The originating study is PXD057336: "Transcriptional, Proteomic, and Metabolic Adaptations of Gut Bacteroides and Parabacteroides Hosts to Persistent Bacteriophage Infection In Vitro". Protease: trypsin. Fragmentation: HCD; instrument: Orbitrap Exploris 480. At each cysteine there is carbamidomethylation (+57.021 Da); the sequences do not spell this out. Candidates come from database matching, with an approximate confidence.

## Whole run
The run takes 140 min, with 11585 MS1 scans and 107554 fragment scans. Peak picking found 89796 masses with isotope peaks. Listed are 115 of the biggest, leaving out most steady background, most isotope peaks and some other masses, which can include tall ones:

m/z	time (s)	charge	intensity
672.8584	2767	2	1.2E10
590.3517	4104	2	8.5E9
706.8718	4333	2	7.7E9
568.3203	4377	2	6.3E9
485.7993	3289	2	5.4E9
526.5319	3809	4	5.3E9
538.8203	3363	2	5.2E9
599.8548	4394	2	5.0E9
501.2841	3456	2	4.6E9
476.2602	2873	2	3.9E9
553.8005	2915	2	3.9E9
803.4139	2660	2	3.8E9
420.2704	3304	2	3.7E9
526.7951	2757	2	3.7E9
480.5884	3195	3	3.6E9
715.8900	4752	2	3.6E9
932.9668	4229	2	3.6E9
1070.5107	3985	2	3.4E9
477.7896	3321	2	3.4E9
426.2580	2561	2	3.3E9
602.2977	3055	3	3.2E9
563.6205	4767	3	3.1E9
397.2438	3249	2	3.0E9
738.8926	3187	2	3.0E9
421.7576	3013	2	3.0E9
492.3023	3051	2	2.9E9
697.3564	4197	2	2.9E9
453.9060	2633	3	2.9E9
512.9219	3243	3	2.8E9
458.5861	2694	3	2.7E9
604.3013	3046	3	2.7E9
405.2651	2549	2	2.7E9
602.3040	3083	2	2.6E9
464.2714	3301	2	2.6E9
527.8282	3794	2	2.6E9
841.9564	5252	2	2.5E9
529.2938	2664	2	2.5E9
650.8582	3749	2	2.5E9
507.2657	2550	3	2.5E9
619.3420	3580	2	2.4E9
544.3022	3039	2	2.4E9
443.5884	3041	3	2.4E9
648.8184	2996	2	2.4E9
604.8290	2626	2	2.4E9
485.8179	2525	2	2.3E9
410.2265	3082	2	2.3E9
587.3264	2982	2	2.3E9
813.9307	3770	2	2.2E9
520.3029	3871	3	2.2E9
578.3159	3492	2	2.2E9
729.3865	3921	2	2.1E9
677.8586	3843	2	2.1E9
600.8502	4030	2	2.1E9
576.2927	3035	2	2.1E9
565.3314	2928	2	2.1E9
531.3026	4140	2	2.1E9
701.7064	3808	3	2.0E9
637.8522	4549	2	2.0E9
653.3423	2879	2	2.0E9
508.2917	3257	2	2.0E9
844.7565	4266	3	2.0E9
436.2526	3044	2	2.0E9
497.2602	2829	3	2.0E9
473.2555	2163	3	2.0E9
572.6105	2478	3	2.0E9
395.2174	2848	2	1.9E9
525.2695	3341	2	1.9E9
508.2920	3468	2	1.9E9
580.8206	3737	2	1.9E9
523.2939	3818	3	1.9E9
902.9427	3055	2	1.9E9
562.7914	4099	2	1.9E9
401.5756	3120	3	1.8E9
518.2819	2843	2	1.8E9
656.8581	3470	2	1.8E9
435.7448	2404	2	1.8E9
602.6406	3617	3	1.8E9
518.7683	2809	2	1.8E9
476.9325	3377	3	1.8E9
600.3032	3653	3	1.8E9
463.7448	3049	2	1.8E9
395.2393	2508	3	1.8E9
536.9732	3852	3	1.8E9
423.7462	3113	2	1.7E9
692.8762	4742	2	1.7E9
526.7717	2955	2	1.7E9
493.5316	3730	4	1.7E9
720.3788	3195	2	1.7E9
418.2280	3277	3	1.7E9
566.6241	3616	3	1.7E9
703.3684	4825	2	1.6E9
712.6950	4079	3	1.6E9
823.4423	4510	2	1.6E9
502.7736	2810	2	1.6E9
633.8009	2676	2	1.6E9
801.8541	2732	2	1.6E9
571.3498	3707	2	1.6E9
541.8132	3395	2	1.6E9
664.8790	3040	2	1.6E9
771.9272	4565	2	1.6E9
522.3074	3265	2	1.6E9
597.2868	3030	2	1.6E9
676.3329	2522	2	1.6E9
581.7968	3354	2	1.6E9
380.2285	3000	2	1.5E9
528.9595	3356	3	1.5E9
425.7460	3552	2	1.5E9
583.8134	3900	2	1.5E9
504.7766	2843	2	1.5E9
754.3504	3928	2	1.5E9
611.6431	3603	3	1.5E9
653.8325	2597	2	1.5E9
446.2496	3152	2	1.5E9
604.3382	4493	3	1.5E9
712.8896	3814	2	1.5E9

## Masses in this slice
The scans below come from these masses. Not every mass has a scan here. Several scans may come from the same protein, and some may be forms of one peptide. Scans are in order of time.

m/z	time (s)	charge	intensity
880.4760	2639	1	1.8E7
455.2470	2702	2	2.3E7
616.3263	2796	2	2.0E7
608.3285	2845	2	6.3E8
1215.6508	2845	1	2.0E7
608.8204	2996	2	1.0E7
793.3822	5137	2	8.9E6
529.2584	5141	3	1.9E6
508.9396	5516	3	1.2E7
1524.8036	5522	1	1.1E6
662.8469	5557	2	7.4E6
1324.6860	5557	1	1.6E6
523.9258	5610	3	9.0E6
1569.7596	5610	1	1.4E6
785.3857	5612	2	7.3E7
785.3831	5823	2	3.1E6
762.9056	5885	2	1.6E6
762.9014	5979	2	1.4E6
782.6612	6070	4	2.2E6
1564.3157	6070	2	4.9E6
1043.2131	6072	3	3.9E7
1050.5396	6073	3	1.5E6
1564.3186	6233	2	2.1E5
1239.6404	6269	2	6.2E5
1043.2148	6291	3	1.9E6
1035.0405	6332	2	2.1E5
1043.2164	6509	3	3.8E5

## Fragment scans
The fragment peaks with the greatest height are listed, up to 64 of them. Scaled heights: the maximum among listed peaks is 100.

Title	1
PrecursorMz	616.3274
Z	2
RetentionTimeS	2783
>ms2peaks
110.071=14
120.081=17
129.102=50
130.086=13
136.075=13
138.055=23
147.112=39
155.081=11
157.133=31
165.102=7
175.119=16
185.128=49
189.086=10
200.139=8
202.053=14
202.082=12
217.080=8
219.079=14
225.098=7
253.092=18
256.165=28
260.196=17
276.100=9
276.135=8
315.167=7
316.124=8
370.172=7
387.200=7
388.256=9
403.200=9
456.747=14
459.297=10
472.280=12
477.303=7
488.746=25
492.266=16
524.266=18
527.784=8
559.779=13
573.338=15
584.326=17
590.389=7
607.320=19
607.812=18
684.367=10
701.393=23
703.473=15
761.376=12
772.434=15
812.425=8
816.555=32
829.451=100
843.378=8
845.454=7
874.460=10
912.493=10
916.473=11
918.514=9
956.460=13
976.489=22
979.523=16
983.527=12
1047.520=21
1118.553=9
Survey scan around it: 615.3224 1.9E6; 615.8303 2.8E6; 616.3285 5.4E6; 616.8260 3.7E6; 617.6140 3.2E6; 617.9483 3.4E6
Proposed sequence: LAAM[Oxidation]GAQNAQLK, 0.99
From: OmpA family protein (DWX27_21655, A0A3E4KPP8, Bacteroides intestinalis)
Interpreted peaks: 129.102 = y1-H2O | 130.086 = y1-NH3 | 147.112 = y1 | 157.133 = a2 | 185.128 = b2 | 219.079 = internal-AM[Oxidation] | 256.165 = b3 | 260.196 = y2 | 276.100 = internal-AM[Oxidation]G | 388.256 = y3 | 403.200 = b4 | 456.747 = y9-CH4SO²⁺ | 459.297 = y4 | 488.746 = y9²⁺ | 492.266 = y10-CH4SO²⁺ | 524.266 = y10²⁺ | 527.784 = y11-CH4SO²⁺ | 559.779 = y11²⁺ | 573.338 = y5 | 584.326 = p-CH4SO²⁺ | 607.320 = p-H2O²⁺ | 607.812 = p-NH3²⁺ | 684.367 = y6-NH3 | 701.393 = y6 | 772.434 = y7 | 812.425 = y8-NH3 | 829.451 = y8 | 912.493 = y9-CH4SO | 976.489 = y9 | 983.527 = y10-CH4SO | 1047.520 = y10 | 1118.553 = y11

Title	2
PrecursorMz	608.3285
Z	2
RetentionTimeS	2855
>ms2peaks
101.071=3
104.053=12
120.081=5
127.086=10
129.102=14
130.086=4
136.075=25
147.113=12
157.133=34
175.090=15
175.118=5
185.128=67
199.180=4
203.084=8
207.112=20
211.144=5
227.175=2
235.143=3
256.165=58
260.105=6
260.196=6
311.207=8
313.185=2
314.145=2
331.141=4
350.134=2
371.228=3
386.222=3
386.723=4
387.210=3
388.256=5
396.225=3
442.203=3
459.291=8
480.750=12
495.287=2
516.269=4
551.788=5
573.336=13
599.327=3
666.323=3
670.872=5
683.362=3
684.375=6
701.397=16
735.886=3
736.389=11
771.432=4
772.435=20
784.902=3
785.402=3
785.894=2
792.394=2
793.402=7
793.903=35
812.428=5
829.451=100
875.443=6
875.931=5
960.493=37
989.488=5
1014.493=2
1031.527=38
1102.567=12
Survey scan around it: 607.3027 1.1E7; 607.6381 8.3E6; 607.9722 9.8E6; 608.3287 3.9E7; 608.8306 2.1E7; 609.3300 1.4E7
Relative to scan 1, the neutral mass is about 16.00 Da lighter. Shared peaks include scan 1's y1, y2, y3, y4, y5, y6, y7 and y8. Moved by the same mass, divided by the ion's charge: that scan's b4 to 387.210, y9 to 960.493, y9²⁺ to 480.750, y10 to 1031.527, y10²⁺ to 516.269.
Proposed sequence: LAAMGAQNAQLK, 0.99
From: OmpA family protein (DWX27_21655, A0A3E4KPP8, Bacteroides intestinalis)
Interpreted peaks: 101.071 = immonium Q | 104.053 = immonium M | 129.102 = y1-H2O | 130.086 = y1-NH3 | 147.113 = y1 | 157.133 = a2 | 175.090 = internal-AM-CO | 185.128 = b2 | 203.084 = internal-AM | 256.165 = b3 | 260.105 = internal-AMG | 260.196 = y2 | 313.185 = internal-AQL | 314.145 = internal-AQN | 331.141 = internal-AAMG | 371.228 = y3-NH3 | 386.723 = y7²⁺ | 387.210 = b4 | 388.256 = y3 | 442.203 = internal-QNAQ | 459.291 = y4 | 480.750 = y9²⁺ | 516.269 = y10²⁺ | 551.788 = y11²⁺ | 573.336 = y5 | 599.327 = p-H2O²⁺ | 684.375 = y6-NH3 | 701.397 = y6 | 772.435 = y7 | 812.428 = y8-NH3 | 829.451 = y8 | 960.493 = y9 | 1014.493 = y10-NH3 | 1031.527 = y10 | 1102.567 = y11

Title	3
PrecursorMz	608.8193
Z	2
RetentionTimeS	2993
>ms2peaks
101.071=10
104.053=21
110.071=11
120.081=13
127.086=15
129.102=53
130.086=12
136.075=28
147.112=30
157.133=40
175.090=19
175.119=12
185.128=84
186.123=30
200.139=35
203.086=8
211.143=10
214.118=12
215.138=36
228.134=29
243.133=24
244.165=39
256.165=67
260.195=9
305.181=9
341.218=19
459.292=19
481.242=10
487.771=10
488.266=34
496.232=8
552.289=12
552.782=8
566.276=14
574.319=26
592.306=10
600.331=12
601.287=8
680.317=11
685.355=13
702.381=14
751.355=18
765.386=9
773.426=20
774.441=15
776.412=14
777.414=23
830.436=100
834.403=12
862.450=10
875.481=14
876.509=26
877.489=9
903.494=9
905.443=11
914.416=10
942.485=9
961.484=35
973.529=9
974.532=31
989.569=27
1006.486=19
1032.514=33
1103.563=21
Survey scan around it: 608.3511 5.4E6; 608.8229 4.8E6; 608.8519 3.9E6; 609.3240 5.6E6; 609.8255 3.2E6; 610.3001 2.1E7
Relative to scan 2, this peptide measures about 0.98 Da heavier. Shared peaks include that scan's b2, b3, y1, y2 and y4. Shifted by that mass, divided by the ion's charge: that scan's y5 to 574.319, y6 to 702.381, y8 to 830.436, y9 to 961.484, y9²⁺ to 481.242.
Proposed sequence: LAAMGAQN[Deamidated]AQLK, 0.98
From: OmpA family protein (DWX27_21655, A0A3E4KPP8, Bacteroides intestinalis)
Interpreted peaks: 101.071 = immonium Q | 104.053 = immonium M | 129.102 = y1-H2O | 130.086 = y1-NH3 | 147.112 = y1 | 157.133 = a2 | 175.090 = internal-AM-CO | 185.128 = b2 | 203.086 = internal-AM | 256.165 = b3 | 260.195 = y2 | 459.292 = y4 | 481.242 = y9²⁺ | 574.319 = y5 | 685.355 = y6-NH3 | 702.381 = y6 | 830.436 = y8 | 961.484 = y9 | 1032.514 = y10 | 1103.563 = y11

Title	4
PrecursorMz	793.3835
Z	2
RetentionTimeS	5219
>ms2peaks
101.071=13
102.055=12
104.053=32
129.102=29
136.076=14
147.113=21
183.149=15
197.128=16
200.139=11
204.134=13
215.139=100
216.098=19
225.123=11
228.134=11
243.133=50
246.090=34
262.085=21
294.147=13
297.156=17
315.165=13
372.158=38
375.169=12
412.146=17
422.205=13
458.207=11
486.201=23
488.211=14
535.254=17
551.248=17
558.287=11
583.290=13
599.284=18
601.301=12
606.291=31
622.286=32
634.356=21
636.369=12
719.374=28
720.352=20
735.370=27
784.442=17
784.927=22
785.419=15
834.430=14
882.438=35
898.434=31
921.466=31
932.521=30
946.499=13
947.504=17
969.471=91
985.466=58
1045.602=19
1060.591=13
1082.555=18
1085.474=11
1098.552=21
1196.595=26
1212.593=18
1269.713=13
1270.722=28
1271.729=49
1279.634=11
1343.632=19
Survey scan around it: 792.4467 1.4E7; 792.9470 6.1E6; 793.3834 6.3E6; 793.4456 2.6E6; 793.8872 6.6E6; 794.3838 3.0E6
Proposed sequence: EIMNLSYLAEQM[Oxidation]K, 0.99
From: OmpA family protein (DWX27_21655, A0A3E4KPP8, Bacteroides intestinalis)
Interpreted peaks: 101.071 = immonium Q | 102.055 = a1 | 104.053 = immonium M | 129.102 = y1-H2O | 136.076 = immonium Y | 147.113 = y1 | 215.139 = a2 | 225.123 = b2-H2O | 243.133 = b2 | 294.147 = y2 | 297.156 = internal-NLS-H2O | 315.165 = internal-NLS | 422.205 = y3 | 488.211 = b4 | 551.248 = y4 | 558.287 = y5-CH4SO | 583.290 = b5-H2O | 601.301 = b5 | 622.286 = y5 | 720.352 = y12-NH3²⁺ | 735.370 = y6 | 834.430 = y7-CH4SO | 898.434 = y7 | 921.466 = y8-CH4SO | 985.466 = y8 | 1098.552 = y9 | 1212.593 = y10 | 1279.634 = y11-CH4SO | 1343.632 = y11

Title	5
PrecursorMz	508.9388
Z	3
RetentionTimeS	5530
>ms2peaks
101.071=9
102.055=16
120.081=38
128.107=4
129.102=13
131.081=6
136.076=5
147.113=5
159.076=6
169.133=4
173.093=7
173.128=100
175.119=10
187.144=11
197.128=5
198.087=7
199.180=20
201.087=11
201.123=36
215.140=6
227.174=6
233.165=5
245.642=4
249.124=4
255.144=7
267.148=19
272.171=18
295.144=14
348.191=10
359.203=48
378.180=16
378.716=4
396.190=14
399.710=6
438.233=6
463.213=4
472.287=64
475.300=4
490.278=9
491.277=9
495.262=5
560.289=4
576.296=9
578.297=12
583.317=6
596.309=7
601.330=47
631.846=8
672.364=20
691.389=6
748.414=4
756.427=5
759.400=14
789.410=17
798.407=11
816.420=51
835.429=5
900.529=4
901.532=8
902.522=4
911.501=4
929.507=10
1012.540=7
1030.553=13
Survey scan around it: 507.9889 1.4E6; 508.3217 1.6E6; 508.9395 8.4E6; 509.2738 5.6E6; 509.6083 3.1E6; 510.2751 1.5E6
Proposed sequence: TVFFTIGSAELSPR, 0.99
From: OmpA family protein (DWX27_21655, A0A3E4KPP8, Bacteroides intestinalis)
Interpreted peaks: 102.055 = immonium E | 120.081 = immonium F | 131.081 = internal-SA-CO | 159.076 = internal-SA | 173.093 = internal-AE-CO | 173.128 = a2 | 175.119 = y1 | 187.144 = internal-TI-CO | 197.128 = internal-TI-H2O | 201.087 = internal-AE | 201.123 = b2 | 215.140 = internal-TI | 249.124 = internal-FT | 255.144 = y2-NH3 | 267.148 = internal-FF-CO | 272.171 = y2 | 295.144 = internal-FF | 348.191 = b3 | 359.203 = y3 | 378.180 = internal-FFT-H2O | 396.190 = internal-FFT | 399.710 = y8-H2O²⁺ | 472.287 = y4 | 495.262 = b4 | 578.297 = b5-H2O | 583.317 = y5-H2O | 596.309 = b5 | 601.330 = y5 | 672.364 = y6 | 759.400 = y7 | 798.407 = y8-H2O | 816.420 = y8 | 835.429 = b8-H2O | 911.501 = y9-H2O | 929.507 = y9 | 1012.540 = y10-H2O | 1030.553 = y10

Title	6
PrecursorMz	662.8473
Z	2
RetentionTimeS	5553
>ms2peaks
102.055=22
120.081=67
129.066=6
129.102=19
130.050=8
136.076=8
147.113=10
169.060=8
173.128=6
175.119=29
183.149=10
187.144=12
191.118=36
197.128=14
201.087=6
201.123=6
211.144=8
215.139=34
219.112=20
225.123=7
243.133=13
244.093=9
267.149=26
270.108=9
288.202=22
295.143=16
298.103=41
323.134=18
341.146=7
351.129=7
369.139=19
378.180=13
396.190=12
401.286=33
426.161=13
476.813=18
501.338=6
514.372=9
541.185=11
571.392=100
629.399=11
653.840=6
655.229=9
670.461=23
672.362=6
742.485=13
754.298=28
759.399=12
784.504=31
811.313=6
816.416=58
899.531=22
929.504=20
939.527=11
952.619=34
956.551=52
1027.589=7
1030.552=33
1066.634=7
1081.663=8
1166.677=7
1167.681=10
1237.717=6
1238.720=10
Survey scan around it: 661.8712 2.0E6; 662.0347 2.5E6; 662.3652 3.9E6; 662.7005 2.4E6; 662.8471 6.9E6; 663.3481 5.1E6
Compared with scan 5, the neutral mass is about 200.11 Da lighter. Shared peaks include that scan's y1, y6, y7, y8, y9 and y10. Moved by the same mass: that scan's b4 to 295.143 (b2 here), b5 to 396.190 (b3 here).
Proposed sequence: FFTIGSAELSPR, 0.99
From: OmpA family protein (DWX27_21655, A0A3E4KPP8, Bacteroides intestinalis)
Interpreted peaks: 102.055 = immonium E | 120.081 = immonium F | 175.119 = y1 | 267.149 = a2 | 295.143 = b2 | 378.180 = b3-H2O | 396.190 = b3 | 653.840 = p-H2O²⁺ | 672.362 = y6 | 759.399 = y7 | 816.416 = y8 | 929.504 = y9 | 1030.552 = y10

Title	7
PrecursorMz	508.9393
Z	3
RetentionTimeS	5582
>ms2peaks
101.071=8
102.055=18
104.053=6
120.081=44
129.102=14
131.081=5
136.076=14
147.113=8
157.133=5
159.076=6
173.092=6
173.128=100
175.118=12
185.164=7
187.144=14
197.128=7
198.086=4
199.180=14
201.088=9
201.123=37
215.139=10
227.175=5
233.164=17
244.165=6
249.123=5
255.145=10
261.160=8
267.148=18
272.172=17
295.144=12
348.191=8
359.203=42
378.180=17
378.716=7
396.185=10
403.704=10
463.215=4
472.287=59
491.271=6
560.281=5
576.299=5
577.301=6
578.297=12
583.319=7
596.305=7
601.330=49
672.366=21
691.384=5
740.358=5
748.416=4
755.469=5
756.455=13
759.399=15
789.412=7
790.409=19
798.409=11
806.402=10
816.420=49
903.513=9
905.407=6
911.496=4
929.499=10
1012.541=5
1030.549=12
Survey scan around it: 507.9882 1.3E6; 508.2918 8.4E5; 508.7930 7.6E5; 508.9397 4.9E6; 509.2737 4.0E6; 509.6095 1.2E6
The same precursor as scan 5. Shared peaks include that scan's y3, y4, y5, y6, y7, y8, y9 and y10.
Proposed sequence: TVFFTIGSAELSPR, 0.99
From: OmpA family protein (DWX27_21655, A0A3E4KPP8, Bacteroides intestinalis)
Interpreted peaks: 102.055 = immonium E | 120.081 = immonium F | 131.081 = internal-SA-CO | 159.076 = internal-SA | 173.092 = internal-AE-CO | 173.128 = a2 | 175.118 = y1 | 187.144 = internal-TI-CO | 197.128 = internal-TI-H2O | 201.088 = internal-AE | 201.123 = b2 | 215.139 = internal-TI | 249.123 = internal-FT | 255.145 = y2-NH3 | 267.148 = internal-FF-CO | 272.172 = y2 | 295.144 = internal-FF | 348.191 = b3 | 359.203 = y3 | 472.287 = y4 | 578.297 = b5-H2O | 583.319 = y5-H2O | 596.305 = b5 | 601.330 = y5 | 672.366 = y6 | 691.384 = b6-H2O | 759.399 = y7 | 798.409 = y8-H2O | 816.420 = y8 | 911.496 = y9-H2O | 929.499 = y9 | 1012.541 = y10-H2O | 1030.549 = y10

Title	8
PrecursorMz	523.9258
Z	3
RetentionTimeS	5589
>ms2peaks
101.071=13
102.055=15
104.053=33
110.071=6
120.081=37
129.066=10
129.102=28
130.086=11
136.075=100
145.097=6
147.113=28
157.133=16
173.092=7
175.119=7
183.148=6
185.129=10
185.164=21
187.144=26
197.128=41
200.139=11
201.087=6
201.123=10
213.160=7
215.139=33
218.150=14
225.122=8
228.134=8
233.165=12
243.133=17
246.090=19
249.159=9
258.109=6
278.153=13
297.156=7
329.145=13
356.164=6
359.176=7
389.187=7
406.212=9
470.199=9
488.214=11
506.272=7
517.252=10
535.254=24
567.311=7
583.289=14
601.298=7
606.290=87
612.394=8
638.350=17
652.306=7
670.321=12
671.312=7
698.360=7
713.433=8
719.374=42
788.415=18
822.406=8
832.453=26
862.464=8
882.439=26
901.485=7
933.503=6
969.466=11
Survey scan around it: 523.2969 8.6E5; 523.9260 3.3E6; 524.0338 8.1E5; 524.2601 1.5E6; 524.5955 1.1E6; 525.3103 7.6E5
Relative to scan 4, the neutral mass is about 16.00 Da lighter. Recurring here: that scan's b2, b4, b5 and y1. Moved by the same mass: that scan's y2 to 278.153, y3 to 406.212, y4 to 535.254, y5 to 606.290, y6 to 719.374.
Proposed sequence: EIMNLSYLAEQMK, 0.99
From: OmpA family protein (DWX27_21655, A0A3E4KPP8, Bacteroides intestinalis)
Interpreted peaks: 101.071 = immonium Q | 102.055 = a1 | 104.053 = immonium M | 129.102 = y1-H2O | 130.086 = y1-NH3 | 136.075 = immonium Y | 147.113 = y1 | 157.133 = internal-LA-CO | 173.092 = internal-AE-CO | 185.129 = internal-LA | 200.139 = internal-NL-CO | 201.087 = internal-AE | 201.123 = internal-LS | 215.139 = a2 | 225.122 = b2-H2O | 228.134 = internal-NL | 243.133 = b2 | 246.090 = internal-MN | 258.109 = internal-EQ | 278.153 = y2 | 329.145 = internal-AEQ | 356.164 = b3-H2O | 359.176 = internal-IMN | 389.187 = y3-NH3 | 406.212 = y3 | 488.214 = b4 | 535.254 = y4 | 583.289 = b5-H2O | 601.298 = b5 | 606.290 = y5 | 670.321 = b6-H2O | 671.312 = b6-NH3 | 719.374 = y6 | 882.439 = y7 | 969.466 = y8

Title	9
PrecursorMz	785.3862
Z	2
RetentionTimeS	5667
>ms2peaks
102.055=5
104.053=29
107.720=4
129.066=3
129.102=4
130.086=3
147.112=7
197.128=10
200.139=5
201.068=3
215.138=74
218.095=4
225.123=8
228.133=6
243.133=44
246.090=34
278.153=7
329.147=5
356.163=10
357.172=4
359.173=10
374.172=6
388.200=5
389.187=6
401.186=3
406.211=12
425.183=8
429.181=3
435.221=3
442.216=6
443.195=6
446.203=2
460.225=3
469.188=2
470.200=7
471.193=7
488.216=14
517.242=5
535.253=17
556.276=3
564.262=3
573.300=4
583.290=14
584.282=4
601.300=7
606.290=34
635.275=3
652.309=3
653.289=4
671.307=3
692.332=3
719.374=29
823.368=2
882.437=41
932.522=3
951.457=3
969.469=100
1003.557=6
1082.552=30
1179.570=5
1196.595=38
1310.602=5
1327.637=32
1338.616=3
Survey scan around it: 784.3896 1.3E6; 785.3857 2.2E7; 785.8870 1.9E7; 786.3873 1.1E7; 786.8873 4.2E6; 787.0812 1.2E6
The same neutral mass as scan 8, in a different charge state. Recurring here: scan 8's y1, y2, y3, y4, y5, y6, y7 and y8.
Proposed sequence: EIMNLSYLAEQMK, 0.99
From: OmpA family protein (DWX27_21655, A0A3E4KPP8, Bacteroides intestinalis)
Interpreted peaks: 102.055 = a1 | 104.053 = immonium M | 129.102 = y1-H2O | 130.086 = y1-NH3 | 147.112 = y1 | 200.139 = internal-NL-CO | 215.138 = a2 | 218.095 = internal-MN-CO | 225.123 = b2-H2O | 228.133 = internal-NL | 243.133 = b2 | 246.090 = internal-MN | 278.153 = y2 | 329.147 = internal-AEQ | 356.163 = b3-H2O | 359.173 = internal-IMN | 374.172 = b3 | 388.200 = y3-H2O | 389.187 = y3-NH3 | 406.211 = y3 | 435.221 = internal-SYLA | 446.203 = internal-MNLS | 460.225 = a4 | 471.193 = b4-NH3 | 488.216 = b4 | 517.242 = y4-H2O | 535.253 = y4 | 583.290 = b5-H2O | 601.300 = b5 | 606.290 = y5 | 671.307 = b6-NH3 | 719.374 = y6 | 882.437 = y7 | 951.457 = y8-H2O | 969.469 = y8 | 1082.552 = y9 | 1179.570 = y10-NH3 | 1196.595 = y10 | 1310.602 = y11-NH3 | 1327.637 = y11

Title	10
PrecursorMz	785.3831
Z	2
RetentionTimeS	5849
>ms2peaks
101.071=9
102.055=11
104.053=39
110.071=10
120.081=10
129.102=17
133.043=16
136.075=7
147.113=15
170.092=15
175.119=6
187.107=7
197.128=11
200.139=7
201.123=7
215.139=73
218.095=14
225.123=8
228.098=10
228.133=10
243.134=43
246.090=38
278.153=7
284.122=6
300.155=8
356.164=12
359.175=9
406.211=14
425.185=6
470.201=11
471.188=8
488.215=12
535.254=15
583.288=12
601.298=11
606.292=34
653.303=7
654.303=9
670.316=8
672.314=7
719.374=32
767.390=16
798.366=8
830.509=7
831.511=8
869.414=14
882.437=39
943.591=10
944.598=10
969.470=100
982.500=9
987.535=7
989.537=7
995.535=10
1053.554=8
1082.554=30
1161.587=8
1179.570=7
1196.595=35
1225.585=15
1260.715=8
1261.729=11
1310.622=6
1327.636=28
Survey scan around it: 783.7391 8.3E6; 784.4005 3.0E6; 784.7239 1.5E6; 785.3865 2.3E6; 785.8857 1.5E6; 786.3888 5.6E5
Same neutral mass as scan 8, in a different charge state, but 4 min later. Shared peaks include that scan's y1, y2, y3, y4, y5, y6, y7 and y8.
Proposed sequence: EIMNLSYLAEQMK, 0.99
From: OmpA family protein (DWX27_21655, A0A3E4KPP8, Bacteroides intestinalis)
Interpreted peaks: 101.071 = immonium Q | 102.055 = a1 | 104.053 = immonium M | 129.102 = y1-H2O | 136.075 = immonium Y | 147.113 = y1 | 200.139 = internal-NL-CO | 201.123 = internal-LS | 215.139 = a2 | 218.095 = internal-MN-CO | 225.123 = b2-H2O | 228.133 = internal-NL | 243.134 = b2 | 246.090 = internal-MN | 278.153 = y2 | 356.164 = b3-H2O | 359.175 = internal-IMN | 406.211 = y3 | 470.201 = b4-H2O | 471.188 = b4-NH3 | 488.215 = b4 | 535.254 = y4 | 583.288 = b5-H2O | 601.298 = b5 | 606.292 = y5 | 670.316 = b6-H2O | 719.374 = y6 | 882.437 = y7 | 969.470 = y8 | 1082.554 = y9 | 1179.570 = y10-NH3 | 1196.595 = y10 | 1327.636 = y11

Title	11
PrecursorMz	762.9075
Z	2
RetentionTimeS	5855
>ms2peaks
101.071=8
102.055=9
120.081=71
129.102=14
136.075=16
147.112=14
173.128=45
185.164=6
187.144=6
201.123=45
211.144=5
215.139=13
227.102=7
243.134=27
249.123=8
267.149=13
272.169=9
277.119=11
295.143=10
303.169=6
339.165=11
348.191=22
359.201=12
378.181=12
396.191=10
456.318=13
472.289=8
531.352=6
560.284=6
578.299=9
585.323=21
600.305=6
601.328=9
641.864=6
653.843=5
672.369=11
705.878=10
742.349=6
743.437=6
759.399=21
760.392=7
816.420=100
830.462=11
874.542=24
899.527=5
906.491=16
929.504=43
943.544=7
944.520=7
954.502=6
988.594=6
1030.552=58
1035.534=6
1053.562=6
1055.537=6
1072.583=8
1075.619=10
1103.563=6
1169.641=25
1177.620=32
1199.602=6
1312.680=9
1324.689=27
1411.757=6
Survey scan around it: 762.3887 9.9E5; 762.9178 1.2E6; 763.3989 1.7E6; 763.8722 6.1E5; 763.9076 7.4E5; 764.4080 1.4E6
The same neutral mass as scan 7, in a different charge state, but 5 min later. The peaks in common include scan 7's y3, y4, y5, y6, y7, y8, y9 and y10.
Proposed sequence: TVFFTIGSAELSPR, 0.99
From: OmpA family protein (DWX27_21655, A0A3E4KPP8, Bacteroides intestinalis)
Interpreted peaks: 102.055 = immonium E | 120.081 = immonium F | 173.128 = a2 | 187.144 = internal-TI-CO | 201.123 = b2 | 215.139 = internal-TI | 243.134 = internal-EL | 249.123 = internal-FT | 267.149 = internal-FF-CO | 272.169 = y2 | 295.143 = internal-FF | 348.191 = b3 | 359.201 = y3 | 378.181 = internal-FFT-H2O | 396.191 = internal-FFT | 472.289 = y4 | 578.299 = b5-H2O | 601.328 = y5 | 653.843 = y12-H2O²⁺ | 672.369 = y6 | 759.399 = y7 | 816.420 = y8 | 929.504 = y9 | 1030.552 = y10 | 1177.620 = y11 | 1324.689 = y12

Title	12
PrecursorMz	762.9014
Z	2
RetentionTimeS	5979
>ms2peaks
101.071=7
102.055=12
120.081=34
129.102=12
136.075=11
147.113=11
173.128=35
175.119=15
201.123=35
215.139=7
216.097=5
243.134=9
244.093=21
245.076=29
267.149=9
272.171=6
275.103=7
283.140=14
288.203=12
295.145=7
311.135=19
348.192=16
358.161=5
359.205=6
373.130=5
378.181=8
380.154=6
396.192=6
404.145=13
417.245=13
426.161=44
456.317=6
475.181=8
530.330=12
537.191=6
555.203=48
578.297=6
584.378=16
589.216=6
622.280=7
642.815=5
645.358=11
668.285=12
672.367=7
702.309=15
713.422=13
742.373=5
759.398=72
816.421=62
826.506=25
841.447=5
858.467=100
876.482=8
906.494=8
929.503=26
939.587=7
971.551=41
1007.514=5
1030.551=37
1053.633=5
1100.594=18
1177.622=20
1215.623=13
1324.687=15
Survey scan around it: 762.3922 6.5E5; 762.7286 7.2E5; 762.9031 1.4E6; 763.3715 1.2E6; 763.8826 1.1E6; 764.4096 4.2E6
Same neutral mass as scan 5, at another charge, but 7 min later. Shared peaks include that scan's y1, y2, y3, y6, y7, y8, y9 and y10.
Proposed sequence: TVFFTIGSAELSPR, 0.90
From: OmpA family protein (DWX27_21655, A0A3E4KPP8, Bacteroides intestinalis)
Interpreted peaks: 102.055 = immonium E | 120.081 = immonium F | 173.128 = a2 | 175.119 = y1 | 201.123 = b2 | 216.097 = internal-GSA | 272.171 = y2 | 348.192 = b3 | 359.205 = y3 | 378.181 = internal-FFT-H2O | 396.192 = internal-FFT | 578.297 = b5-H2O | 672.367 = y6 | 742.373 = y7-NH3 | 759.398 = y7 | 816.421 = y8 | 929.503 = y9 | 1030.551 = y10 | 1177.622 = y11 | 1324.687 = y12

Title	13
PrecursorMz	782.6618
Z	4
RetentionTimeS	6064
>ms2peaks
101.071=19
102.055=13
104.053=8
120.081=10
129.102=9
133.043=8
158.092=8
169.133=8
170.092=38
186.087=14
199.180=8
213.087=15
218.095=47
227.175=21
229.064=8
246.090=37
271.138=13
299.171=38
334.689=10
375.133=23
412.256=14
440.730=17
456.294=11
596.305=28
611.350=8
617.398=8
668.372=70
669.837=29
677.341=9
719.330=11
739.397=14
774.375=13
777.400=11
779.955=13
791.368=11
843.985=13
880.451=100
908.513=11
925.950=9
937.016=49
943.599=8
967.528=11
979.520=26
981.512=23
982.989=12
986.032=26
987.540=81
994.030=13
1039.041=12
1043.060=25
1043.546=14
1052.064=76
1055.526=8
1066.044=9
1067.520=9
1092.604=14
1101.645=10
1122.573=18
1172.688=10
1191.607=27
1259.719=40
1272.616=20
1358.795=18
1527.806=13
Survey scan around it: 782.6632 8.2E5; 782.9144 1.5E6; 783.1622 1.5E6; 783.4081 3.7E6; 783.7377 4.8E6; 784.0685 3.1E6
Proposed sequence: NALIQAQNQPVAEVTETEVIVPDPDIAPR, 0.90
From: OmpA family protein (DWX27_21655, A0A3E4KPP8, Bacteroides intestinalis)
Interpreted peaks: 101.071 = immonium Q | 102.055 = immonium E | 158.092 = a2 | 186.087 = b2 | 299.171 = b3 | 334.689 = y6²⁺ | 412.256 = b4 | 440.730 = y8²⁺ | 456.294 = y4 | 611.350 = b6 | 668.372 = y6 | 880.451 = y8 | 979.520 = y9 | 981.512 = b9 | 1092.604 = y10
Apparently also in the isolation window: NMETGEQSLVSAEELIQTLKK [z=3] - 246.090 = b2 | 375.133 = b3 | 617.398 = y5 | 1101.645 = y9 | 1172.688 = y10 | 1259.719 = y11 | 1358.795 = y12

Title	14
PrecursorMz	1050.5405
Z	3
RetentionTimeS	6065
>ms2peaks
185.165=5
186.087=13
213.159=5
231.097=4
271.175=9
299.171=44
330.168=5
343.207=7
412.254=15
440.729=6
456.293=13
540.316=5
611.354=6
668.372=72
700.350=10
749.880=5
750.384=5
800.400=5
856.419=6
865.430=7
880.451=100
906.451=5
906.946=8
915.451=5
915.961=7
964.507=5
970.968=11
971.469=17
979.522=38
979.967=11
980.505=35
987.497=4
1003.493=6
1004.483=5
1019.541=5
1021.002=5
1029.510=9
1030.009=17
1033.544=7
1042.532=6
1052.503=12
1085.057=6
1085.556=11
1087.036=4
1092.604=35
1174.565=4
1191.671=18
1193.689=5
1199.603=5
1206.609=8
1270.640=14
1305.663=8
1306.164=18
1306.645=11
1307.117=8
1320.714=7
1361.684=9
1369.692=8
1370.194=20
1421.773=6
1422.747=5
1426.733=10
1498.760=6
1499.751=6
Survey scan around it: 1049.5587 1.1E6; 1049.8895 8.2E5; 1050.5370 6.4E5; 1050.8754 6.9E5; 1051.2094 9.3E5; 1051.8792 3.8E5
Proposed sequence: no reliable match

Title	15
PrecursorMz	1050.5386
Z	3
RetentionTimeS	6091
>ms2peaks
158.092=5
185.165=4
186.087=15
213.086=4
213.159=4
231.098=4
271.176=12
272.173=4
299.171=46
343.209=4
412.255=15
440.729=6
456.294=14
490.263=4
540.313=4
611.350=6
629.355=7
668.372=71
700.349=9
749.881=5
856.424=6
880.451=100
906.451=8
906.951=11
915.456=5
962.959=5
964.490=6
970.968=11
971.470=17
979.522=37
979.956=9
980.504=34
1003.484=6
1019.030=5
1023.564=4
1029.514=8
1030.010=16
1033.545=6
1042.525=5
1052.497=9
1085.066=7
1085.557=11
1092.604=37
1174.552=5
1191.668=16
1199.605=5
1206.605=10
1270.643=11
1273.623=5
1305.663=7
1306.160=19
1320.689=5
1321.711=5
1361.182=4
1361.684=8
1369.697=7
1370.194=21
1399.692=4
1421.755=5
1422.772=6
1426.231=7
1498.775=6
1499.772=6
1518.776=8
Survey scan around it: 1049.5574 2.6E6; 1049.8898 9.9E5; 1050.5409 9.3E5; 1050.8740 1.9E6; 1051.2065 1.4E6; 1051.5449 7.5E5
Proposed sequence: no peptide assigned

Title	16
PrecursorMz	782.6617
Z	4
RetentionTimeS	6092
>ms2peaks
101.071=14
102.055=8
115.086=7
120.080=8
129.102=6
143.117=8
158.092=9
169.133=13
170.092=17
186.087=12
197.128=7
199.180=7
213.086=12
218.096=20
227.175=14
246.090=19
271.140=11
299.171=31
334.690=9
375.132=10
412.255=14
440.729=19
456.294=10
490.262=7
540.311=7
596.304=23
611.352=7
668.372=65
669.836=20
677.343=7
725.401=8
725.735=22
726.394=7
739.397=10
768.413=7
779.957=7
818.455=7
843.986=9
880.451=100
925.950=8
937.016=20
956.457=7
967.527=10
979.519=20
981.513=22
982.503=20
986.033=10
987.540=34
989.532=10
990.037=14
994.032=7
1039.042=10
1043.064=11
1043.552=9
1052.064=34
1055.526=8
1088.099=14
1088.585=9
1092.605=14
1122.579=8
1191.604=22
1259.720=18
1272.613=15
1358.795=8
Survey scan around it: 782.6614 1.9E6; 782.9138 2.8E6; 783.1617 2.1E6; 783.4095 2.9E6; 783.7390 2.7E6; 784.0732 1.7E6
The same precursor as scan 13 and at about the same time. Recurring here: scan 13's b9, y4, y6, y6²⁺, y8, y8²⁺, y9 and y10.
Proposed sequence: NALIQAQNQPVAEVTETEVIVPDPDIAPR, 0.90
From: OmpA family protein (DWX27_21655, A0A3E4KPP8, Bacteroides intestinalis)
Interpreted peaks: 101.071 = immonium Q | 102.055 = immonium E | 158.092 = a2 | 186.087 = b2 | 299.171 = b3 | 334.690 = y6²⁺ | 412.255 = b4 | 440.729 = y8²⁺ | 456.294 = y4 | 490.262 = y9²⁺ | 540.311 = b5 | 611.352 = b6 | 668.372 = y6 | 880.451 = y8 | 979.519 = y9 | 981.513 = b9 | 1092.605 = y10

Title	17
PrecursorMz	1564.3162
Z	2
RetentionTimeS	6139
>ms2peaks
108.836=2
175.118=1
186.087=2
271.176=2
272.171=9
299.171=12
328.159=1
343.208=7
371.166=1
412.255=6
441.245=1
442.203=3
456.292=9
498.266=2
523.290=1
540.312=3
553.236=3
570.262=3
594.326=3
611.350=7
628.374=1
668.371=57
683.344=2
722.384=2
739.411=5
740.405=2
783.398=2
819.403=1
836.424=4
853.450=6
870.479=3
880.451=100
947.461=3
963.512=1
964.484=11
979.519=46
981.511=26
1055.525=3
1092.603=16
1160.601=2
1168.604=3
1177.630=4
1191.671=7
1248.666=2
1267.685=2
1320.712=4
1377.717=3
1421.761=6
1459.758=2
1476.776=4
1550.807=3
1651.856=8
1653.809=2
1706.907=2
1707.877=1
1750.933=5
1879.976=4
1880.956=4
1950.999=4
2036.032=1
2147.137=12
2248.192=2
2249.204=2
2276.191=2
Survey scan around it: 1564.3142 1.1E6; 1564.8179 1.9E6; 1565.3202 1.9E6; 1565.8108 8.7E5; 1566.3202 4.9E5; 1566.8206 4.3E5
Same neutral mass as scan 16, in a different charge state. The peaks in common include that scan's b5, b6, b9, y4, y6, y8, y9 and y10.
Proposed sequence: NALIQAQNQPVAEVTETEVIVPDPDIAPR, 0.99
From: OmpA family protein (DWX27_21655, A0A3E4KPP8, Bacteroides intestinalis)
Interpreted peaks: 175.118 = y1 | 186.087 = b2 | 271.176 = a3 | 272.171 = y2 | 299.171 = b3 | 328.159 = internal-QAQ | 343.208 = y3 | 371.166 = internal-QNQ | 412.255 = b4 | 441.245 = internal-IQAQ | 442.203 = internal-QAQN | 456.292 = y4 | 523.290 = b5-NH3 | 540.312 = b5 | 594.326 = b6-NH3 | 611.350 = b6 | 668.371 = y6 | 722.384 = b7-NH3 | 739.411 = b7 | 783.398 = y7 | 836.424 = b8-NH3 | 853.450 = b8 | 880.451 = y8 | 964.484 = b9-NH3 | 979.519 = y9 | 981.511 = b9 | 1092.603 = y10 | 1160.601 = b11-NH3 | 1177.630 = b11 | 1191.671 = y11 | 1248.666 = b12 | 1320.712 = y12 | 1377.717 = b13 | 1421.761 = y13 | 1459.758 = b14-NH3 | 1476.776 = b14 | 1550.807 = y14 | 1651.856 = y15 | 1750.933 = y16 | 1879.976 = y17 | 1950.999 = y18 | 2036.032 = b19 | 2147.137 = y20 | 2248.192 = b21 | 2249.204 = b21 13C

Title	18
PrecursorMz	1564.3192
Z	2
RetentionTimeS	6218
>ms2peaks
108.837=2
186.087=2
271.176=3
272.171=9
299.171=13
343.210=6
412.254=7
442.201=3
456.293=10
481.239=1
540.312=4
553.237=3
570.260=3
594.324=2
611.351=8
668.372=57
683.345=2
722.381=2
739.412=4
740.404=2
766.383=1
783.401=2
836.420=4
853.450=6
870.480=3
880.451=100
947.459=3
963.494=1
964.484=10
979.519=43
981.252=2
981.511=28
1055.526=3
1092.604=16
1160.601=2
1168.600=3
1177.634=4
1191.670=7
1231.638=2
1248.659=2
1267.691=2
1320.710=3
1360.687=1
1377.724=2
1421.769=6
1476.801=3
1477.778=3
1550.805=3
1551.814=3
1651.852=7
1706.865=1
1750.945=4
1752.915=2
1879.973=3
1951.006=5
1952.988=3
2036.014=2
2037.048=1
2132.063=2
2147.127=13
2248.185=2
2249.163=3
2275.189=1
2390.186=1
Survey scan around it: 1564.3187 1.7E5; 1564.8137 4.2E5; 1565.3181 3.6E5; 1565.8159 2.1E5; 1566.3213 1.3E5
The same neutral mass as scan 13, in a different charge state, but 3 min later. Recurring here: scan 13's b4, b6, b9, y4, y6, y8, y9 and y10.
Proposed sequence: NALIQAQNQPVAEVTETEVIVPDPDIAPR, 0.99
From: OmpA family protein (DWX27_21655, A0A3E4KPP8, Bacteroides intestinalis)
Interpreted peaks: 186.087 = b2 | 271.176 = a3 | 272.171 = y2 | 299.171 = b3 | 343.210 = y3 | 412.254 = b4 | 442.201 = internal-QAQN | 456.293 = y4 | 540.312 = b5 | 594.324 = b6-NH3 | 611.351 = b6 | 668.372 = y6 | 722.381 = b7-NH3 | 739.412 = b7 | 766.383 = y7-NH3 | 783.401 = y7 | 836.420 = b8-NH3 | 853.450 = b8 | 880.451 = y8 | 963.494 = b9-H2O | 964.484 = b9-NH3 | 979.519 = y9 | 981.511 = b9 | 1092.604 = y10 | 1160.601 = b11-NH3 | 1177.634 = b11 | 1191.670 = y11 | 1231.638 = b12-NH3 | 1248.659 = b12 | 1320.710 = y12 | 1360.687 = b13-NH3 | 1377.724 = b13 | 1421.769 = y13 | 1550.805 = y14 | 1551.814 = y14 13C | 1651.852 = y15 | 1706.865 = b16 | 1750.945 = y16 | 1879.973 = y17 | 1951.006 = y18 | 2036.014 = b19 | 2132.063 = b20-NH3 | 2147.127 = y20 | 2248.185 = b21 | 2275.189 = y21

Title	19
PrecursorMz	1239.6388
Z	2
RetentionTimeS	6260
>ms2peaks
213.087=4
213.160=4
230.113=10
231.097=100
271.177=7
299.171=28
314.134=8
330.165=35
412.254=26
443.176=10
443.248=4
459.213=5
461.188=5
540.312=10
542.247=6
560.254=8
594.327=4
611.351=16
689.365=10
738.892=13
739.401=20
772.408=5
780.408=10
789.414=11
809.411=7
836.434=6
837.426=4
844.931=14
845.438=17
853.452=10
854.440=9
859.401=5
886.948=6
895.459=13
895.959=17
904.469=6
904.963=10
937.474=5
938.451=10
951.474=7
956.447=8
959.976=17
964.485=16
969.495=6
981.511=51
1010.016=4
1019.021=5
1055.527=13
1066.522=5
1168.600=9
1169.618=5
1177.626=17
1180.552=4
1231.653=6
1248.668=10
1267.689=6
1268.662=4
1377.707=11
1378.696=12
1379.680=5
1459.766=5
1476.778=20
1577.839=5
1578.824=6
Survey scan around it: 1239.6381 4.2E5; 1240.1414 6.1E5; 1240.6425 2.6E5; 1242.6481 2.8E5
Compared with scan 16, this peptide measures about 649.35 Da lighter. Recurring here: that scan's b3, b4, b5, b6 and b9. Moved by the same mass: that scan's y8 to 231.097 (y2 here), y9 to 330.165 (y3 here), y10 to 443.248 (y4 here).
Proposed sequence: NALIQAQNQPVAEVTETEVIVPD, 0.99
From: OmpA family protein (DWX27_21655, A0A3E4KPP8, Bacteroides intestinalis)
Interpreted peaks: 213.087 = y2-H2O | 213.160 = internal-VI | 231.097 = y2 | 271.177 = a3 | 299.171 = b3 | 330.165 = y3 | 412.254 = b4 | 443.248 = y4 | 461.188 = internal-TETE | 540.312 = b5 | 594.327 = b6-NH3 | 611.351 = b6 | 739.401 = b7 | 772.408 = y7 | 836.434 = b8-NH3 | 853.452 = b8 | 964.485 = b9-NH3 | 981.511 = b9 | 1177.626 = b11 | 1231.653 = b12-NH3 | 1248.668 = b12 | 1377.707 = b13 | 1459.766 = b14-NH3 | 1476.778 = b14 | 1577.839 = b15

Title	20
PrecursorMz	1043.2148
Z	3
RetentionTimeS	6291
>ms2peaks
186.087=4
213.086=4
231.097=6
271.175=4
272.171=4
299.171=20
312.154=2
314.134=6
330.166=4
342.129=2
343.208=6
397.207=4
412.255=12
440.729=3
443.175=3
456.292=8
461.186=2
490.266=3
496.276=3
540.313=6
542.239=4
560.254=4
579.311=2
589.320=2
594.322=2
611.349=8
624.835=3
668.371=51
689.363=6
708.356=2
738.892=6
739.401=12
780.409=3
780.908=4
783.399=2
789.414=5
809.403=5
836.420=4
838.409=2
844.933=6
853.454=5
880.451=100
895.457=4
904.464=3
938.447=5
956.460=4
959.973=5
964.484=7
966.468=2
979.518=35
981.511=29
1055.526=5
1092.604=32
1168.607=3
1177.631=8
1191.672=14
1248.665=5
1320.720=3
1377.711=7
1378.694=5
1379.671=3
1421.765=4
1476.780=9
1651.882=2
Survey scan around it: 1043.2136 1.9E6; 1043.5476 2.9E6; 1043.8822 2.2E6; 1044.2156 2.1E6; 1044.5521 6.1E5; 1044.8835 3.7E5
Same neutral mass as scan 18, at another charge. The peaks in common include scan 18's y6, y7, y8, y9, y10, y11, y12 and y13.
Proposed sequence: NALIQAQNQPVAEVTETEVIVPDPDIAPR, 0.99
From: OmpA family protein (DWX27_21655, A0A3E4KPP8, Bacteroides intestinalis)
Interpreted peaks: 186.087 = b2 | 213.086 = internal-PD | 231.097 = internal-TE | 271.175 = a3 | 272.171 = y2 | 299.171 = b3 | 312.154 = internal-VPD | 330.166 = internal-EVT | 343.208 = y3 | 397.207 = internal-PVAE | 412.255 = b4 | 440.729 = y8²⁺ | 456.292 = y4 | 461.186 = internal-TETE | 490.266 = y9²⁺ | 496.276 = internal-PVAEV | 540.313 = b5 | 594.322 = b6-NH3 | 611.349 = b6 | 668.371 = y6 | 783.399 = y7 | 836.420 = b8-NH3 | 853.454 = b8 | 880.451 = y8 | 964.484 = b9-NH3 | 979.518 = y9 | 981.511 = b9 | 1092.604 = y10 | 1177.631 = b11 | 1191.672 = y11 | 1248.665 = b12 | 1320.720 = y12 | 1377.711 = b13 | 1421.765 = y13 | 1476.780 = b14

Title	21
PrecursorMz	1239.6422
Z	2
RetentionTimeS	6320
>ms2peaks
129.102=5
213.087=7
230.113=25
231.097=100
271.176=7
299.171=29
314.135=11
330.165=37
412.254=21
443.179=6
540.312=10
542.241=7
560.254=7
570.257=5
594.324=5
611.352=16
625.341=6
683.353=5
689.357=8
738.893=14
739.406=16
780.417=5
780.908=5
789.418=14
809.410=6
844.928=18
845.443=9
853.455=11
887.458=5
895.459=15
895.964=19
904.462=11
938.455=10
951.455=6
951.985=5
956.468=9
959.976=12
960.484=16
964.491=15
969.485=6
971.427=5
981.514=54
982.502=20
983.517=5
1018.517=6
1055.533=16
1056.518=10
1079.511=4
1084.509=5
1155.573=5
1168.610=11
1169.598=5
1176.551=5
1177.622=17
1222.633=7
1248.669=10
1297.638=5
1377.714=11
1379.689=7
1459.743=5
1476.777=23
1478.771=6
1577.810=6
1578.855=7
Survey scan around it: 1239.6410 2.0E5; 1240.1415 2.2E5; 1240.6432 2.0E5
Same precursor as scan 19. Shared peaks include that scan's b9, b11, b12, b13, b14, b15, y2 and y3.
Proposed sequence: NALIQAQNQPVAEVTETEVIVPD, 0.99
From: OmpA family protein (DWX27_21655, A0A3E4KPP8, Bacteroides intestinalis)
Interpreted peaks: 213.087 = y2-H2O | 231.097 = y2 | 271.176 = a3 | 299.171 = b3 | 330.165 = y3 | 412.254 = b4 | 540.312 = b5 | 594.324 = b6-NH3 | 611.352 = b6 | 739.406 = b7 | 853.455 = b8 | 964.491 = b9-NH3 | 981.514 = b9 | 1177.622 = b11 | 1248.669 = b12 | 1377.714 = b13 | 1459.743 = b14-NH3 | 1476.777 = b14 | 1577.810 = b15

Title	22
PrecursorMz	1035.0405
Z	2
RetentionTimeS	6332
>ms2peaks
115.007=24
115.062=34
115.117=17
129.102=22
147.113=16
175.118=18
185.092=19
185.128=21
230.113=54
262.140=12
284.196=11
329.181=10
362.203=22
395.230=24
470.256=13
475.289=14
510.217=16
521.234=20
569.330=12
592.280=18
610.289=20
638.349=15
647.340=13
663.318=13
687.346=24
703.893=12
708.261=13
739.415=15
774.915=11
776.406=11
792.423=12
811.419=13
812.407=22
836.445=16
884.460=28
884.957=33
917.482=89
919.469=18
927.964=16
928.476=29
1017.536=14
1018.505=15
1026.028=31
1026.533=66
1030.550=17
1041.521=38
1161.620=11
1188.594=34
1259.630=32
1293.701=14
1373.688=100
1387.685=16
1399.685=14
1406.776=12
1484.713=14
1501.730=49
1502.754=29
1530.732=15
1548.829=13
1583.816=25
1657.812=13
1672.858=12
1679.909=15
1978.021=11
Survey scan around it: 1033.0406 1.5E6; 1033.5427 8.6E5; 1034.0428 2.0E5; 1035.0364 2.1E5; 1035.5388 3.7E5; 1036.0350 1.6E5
Proposed sequence: RPMPQLISQIELAAMQDK, 0.90
From: OmpA family protein (DWX27_21655, A0A3E4KPP8, Bacteroides intestinalis)
Interpreted peaks: 129.102 = y1-H2O | 147.113 = y1 | 262.140 = y2 | 329.181 = internal-ISQ | 521.234 = y4 | 592.280 = y5 | 638.349 = b11-H2O²⁺ | 663.318 = y6 | 703.893 = b12²⁺ | 739.415 = b13²⁺ | 776.406 = y7 | 1018.505 = y9 | 1026.028 = p-H2O²⁺ | 1026.533 = p-NH3²⁺ | 1293.701 = b11 | 1406.776 = b12 | 1548.829 = b14 | 1679.909 = b15

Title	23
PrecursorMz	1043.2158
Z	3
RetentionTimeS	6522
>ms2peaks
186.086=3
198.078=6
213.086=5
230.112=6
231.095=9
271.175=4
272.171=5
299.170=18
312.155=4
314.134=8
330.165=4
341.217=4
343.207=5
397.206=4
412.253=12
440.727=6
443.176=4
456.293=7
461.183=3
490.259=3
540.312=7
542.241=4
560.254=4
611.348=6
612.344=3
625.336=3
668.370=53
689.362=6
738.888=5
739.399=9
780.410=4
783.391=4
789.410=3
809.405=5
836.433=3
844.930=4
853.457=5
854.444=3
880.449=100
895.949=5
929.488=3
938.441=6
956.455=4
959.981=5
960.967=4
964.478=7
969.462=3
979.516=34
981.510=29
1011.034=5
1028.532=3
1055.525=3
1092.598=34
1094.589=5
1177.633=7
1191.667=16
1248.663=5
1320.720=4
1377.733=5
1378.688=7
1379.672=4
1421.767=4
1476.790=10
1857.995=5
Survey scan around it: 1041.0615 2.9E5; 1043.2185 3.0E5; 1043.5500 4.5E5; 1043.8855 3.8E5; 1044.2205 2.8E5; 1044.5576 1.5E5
The same neutral mass as scan 18, in a different charge state, but 5 min later. Recurring here: that scan's y6, y7, y8, y9, y10, y11, y12 and y13.
Proposed sequence: NALIQAQNQPVAEVTETEVIVPDPDIAPR, 0.99
From: OmpA family protein (DWX27_21655, A0A3E4KPP8, Bacteroides intestinalis)
Interpreted peaks: 186.086 = b2 | 213.086 = internal-PD | 231.095 = internal-TE | 271.175 = a3 | 272.171 = y2 | 299.170 = b3 | 312.155 = internal-VPD | 330.165 = internal-EVT | 343.207 = y3 | 397.206 = internal-PVAE | 412.253 = b4 | 440.727 = y8²⁺ | 456.293 = y4 | 461.183 = internal-TETE | 490.259 = y9²⁺ | 540.312 = b5 | 611.348 = b6 | 668.370 = y6 | 739.399 = b7 | 783.391 = y7 | 836.433 = b8-NH3 | 853.457 = b8 | 880.449 = y8 | 964.478 = b9-NH3 | 979.516 = y9 | 981.510 = b9 | 1092.598 = y10 | 1177.633 = b11 | 1191.667 = y11 | 1248.663 = b12 | 1320.720 = y12 | 1421.767 = y13 | 1476.790 = b14

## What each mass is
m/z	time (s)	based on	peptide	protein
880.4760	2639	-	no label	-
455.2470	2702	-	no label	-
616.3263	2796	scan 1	LAAM[Oxidation]GAQNAQLK	OmpA family protein (A0A3E4KPP8)
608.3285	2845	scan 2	LAAMGAQNAQLK	OmpA family protein (A0A3E4KPP8)
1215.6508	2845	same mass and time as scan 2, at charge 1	LAAMGAQNAQLK	OmpA family protein (A0A3E4KPP8)
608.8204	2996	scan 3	LAAMGAQN[Deamidated]AQLK	OmpA family protein (A0A3E4KPP8)
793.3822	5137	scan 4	EIMNLSYLAEQM[Oxidation]K	OmpA family protein (A0A3E4KPP8)
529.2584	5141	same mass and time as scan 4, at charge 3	EIMNLSYLAEQM[Oxidation]K	OmpA family protein (A0A3E4KPP8)
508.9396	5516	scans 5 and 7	TVFFTIGSAELSPR	OmpA family protein (A0A3E4KPP8)
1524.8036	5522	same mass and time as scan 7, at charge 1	TVFFTIGSAELSPR	OmpA family protein (A0A3E4KPP8)
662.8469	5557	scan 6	FFTIGSAELSPR	OmpA family protein (A0A3E4KPP8)
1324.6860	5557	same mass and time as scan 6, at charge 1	FFTIGSAELSPR	OmpA family protein (A0A3E4KPP8)
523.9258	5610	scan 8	EIMNLSYLAEQMK	OmpA family protein (A0A3E4KPP8)
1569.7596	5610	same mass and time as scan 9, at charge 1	EIMNLSYLAEQMK	OmpA family protein (A0A3E4KPP8)
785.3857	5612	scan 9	EIMNLSYLAEQMK	OmpA family protein (A0A3E4KPP8)
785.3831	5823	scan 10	EIMNLSYLAEQMK	OmpA family protein (A0A3E4KPP8)
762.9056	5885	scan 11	TVFFTIGSAELSPR	OmpA family protein (A0A3E4KPP8)
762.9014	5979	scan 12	TVFFTIGSAELSPR	OmpA family protein (A0A3E4KPP8)
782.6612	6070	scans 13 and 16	NALIQAQNQPVAEVTETEVIVPDPDIAPR	OmpA family protein (A0A3E4KPP8)
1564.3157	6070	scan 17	NALIQAQNQPVAEVTETEVIVPDPDIAPR	OmpA family protein (A0A3E4KPP8)
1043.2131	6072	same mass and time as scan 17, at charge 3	NALIQAQNQPVAEVTETEVIVPDPDIAPR	OmpA family protein (A0A3E4KPP8)
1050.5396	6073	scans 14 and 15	no label	-
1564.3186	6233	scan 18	NALIQAQNQPVAEVTETEVIVPDPDIAPR	OmpA family protein (A0A3E4KPP8)
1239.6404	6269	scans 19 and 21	NALIQAQNQPVAEVTETEVIVPD	OmpA family protein (A0A3E4KPP8)
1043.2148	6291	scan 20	NALIQAQNQPVAEVTETEVIVPDPDIAPR	OmpA family protein (A0A3E4KPP8)
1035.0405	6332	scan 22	RPMPQLISQIELAAMQDK	OmpA family protein (A0A3E4KPP8)
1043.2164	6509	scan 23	NALIQAQNQPVAEVTETEVIVPDPDIAPR	OmpA family protein (A0A3E4KPP8)

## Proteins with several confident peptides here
- Scans 1, 2, 3, 4, 5, 6, 7, 8, 9, 10, 11, 12, 13, 16, 17, 18, 19, 20, 21, 22 and 23: 7 peptides of OmpA family protein (DWX27_21655, A0A3E4KPP8, Bacteroides intestinalis). These scans cover residues 237-322 of its 397 residues.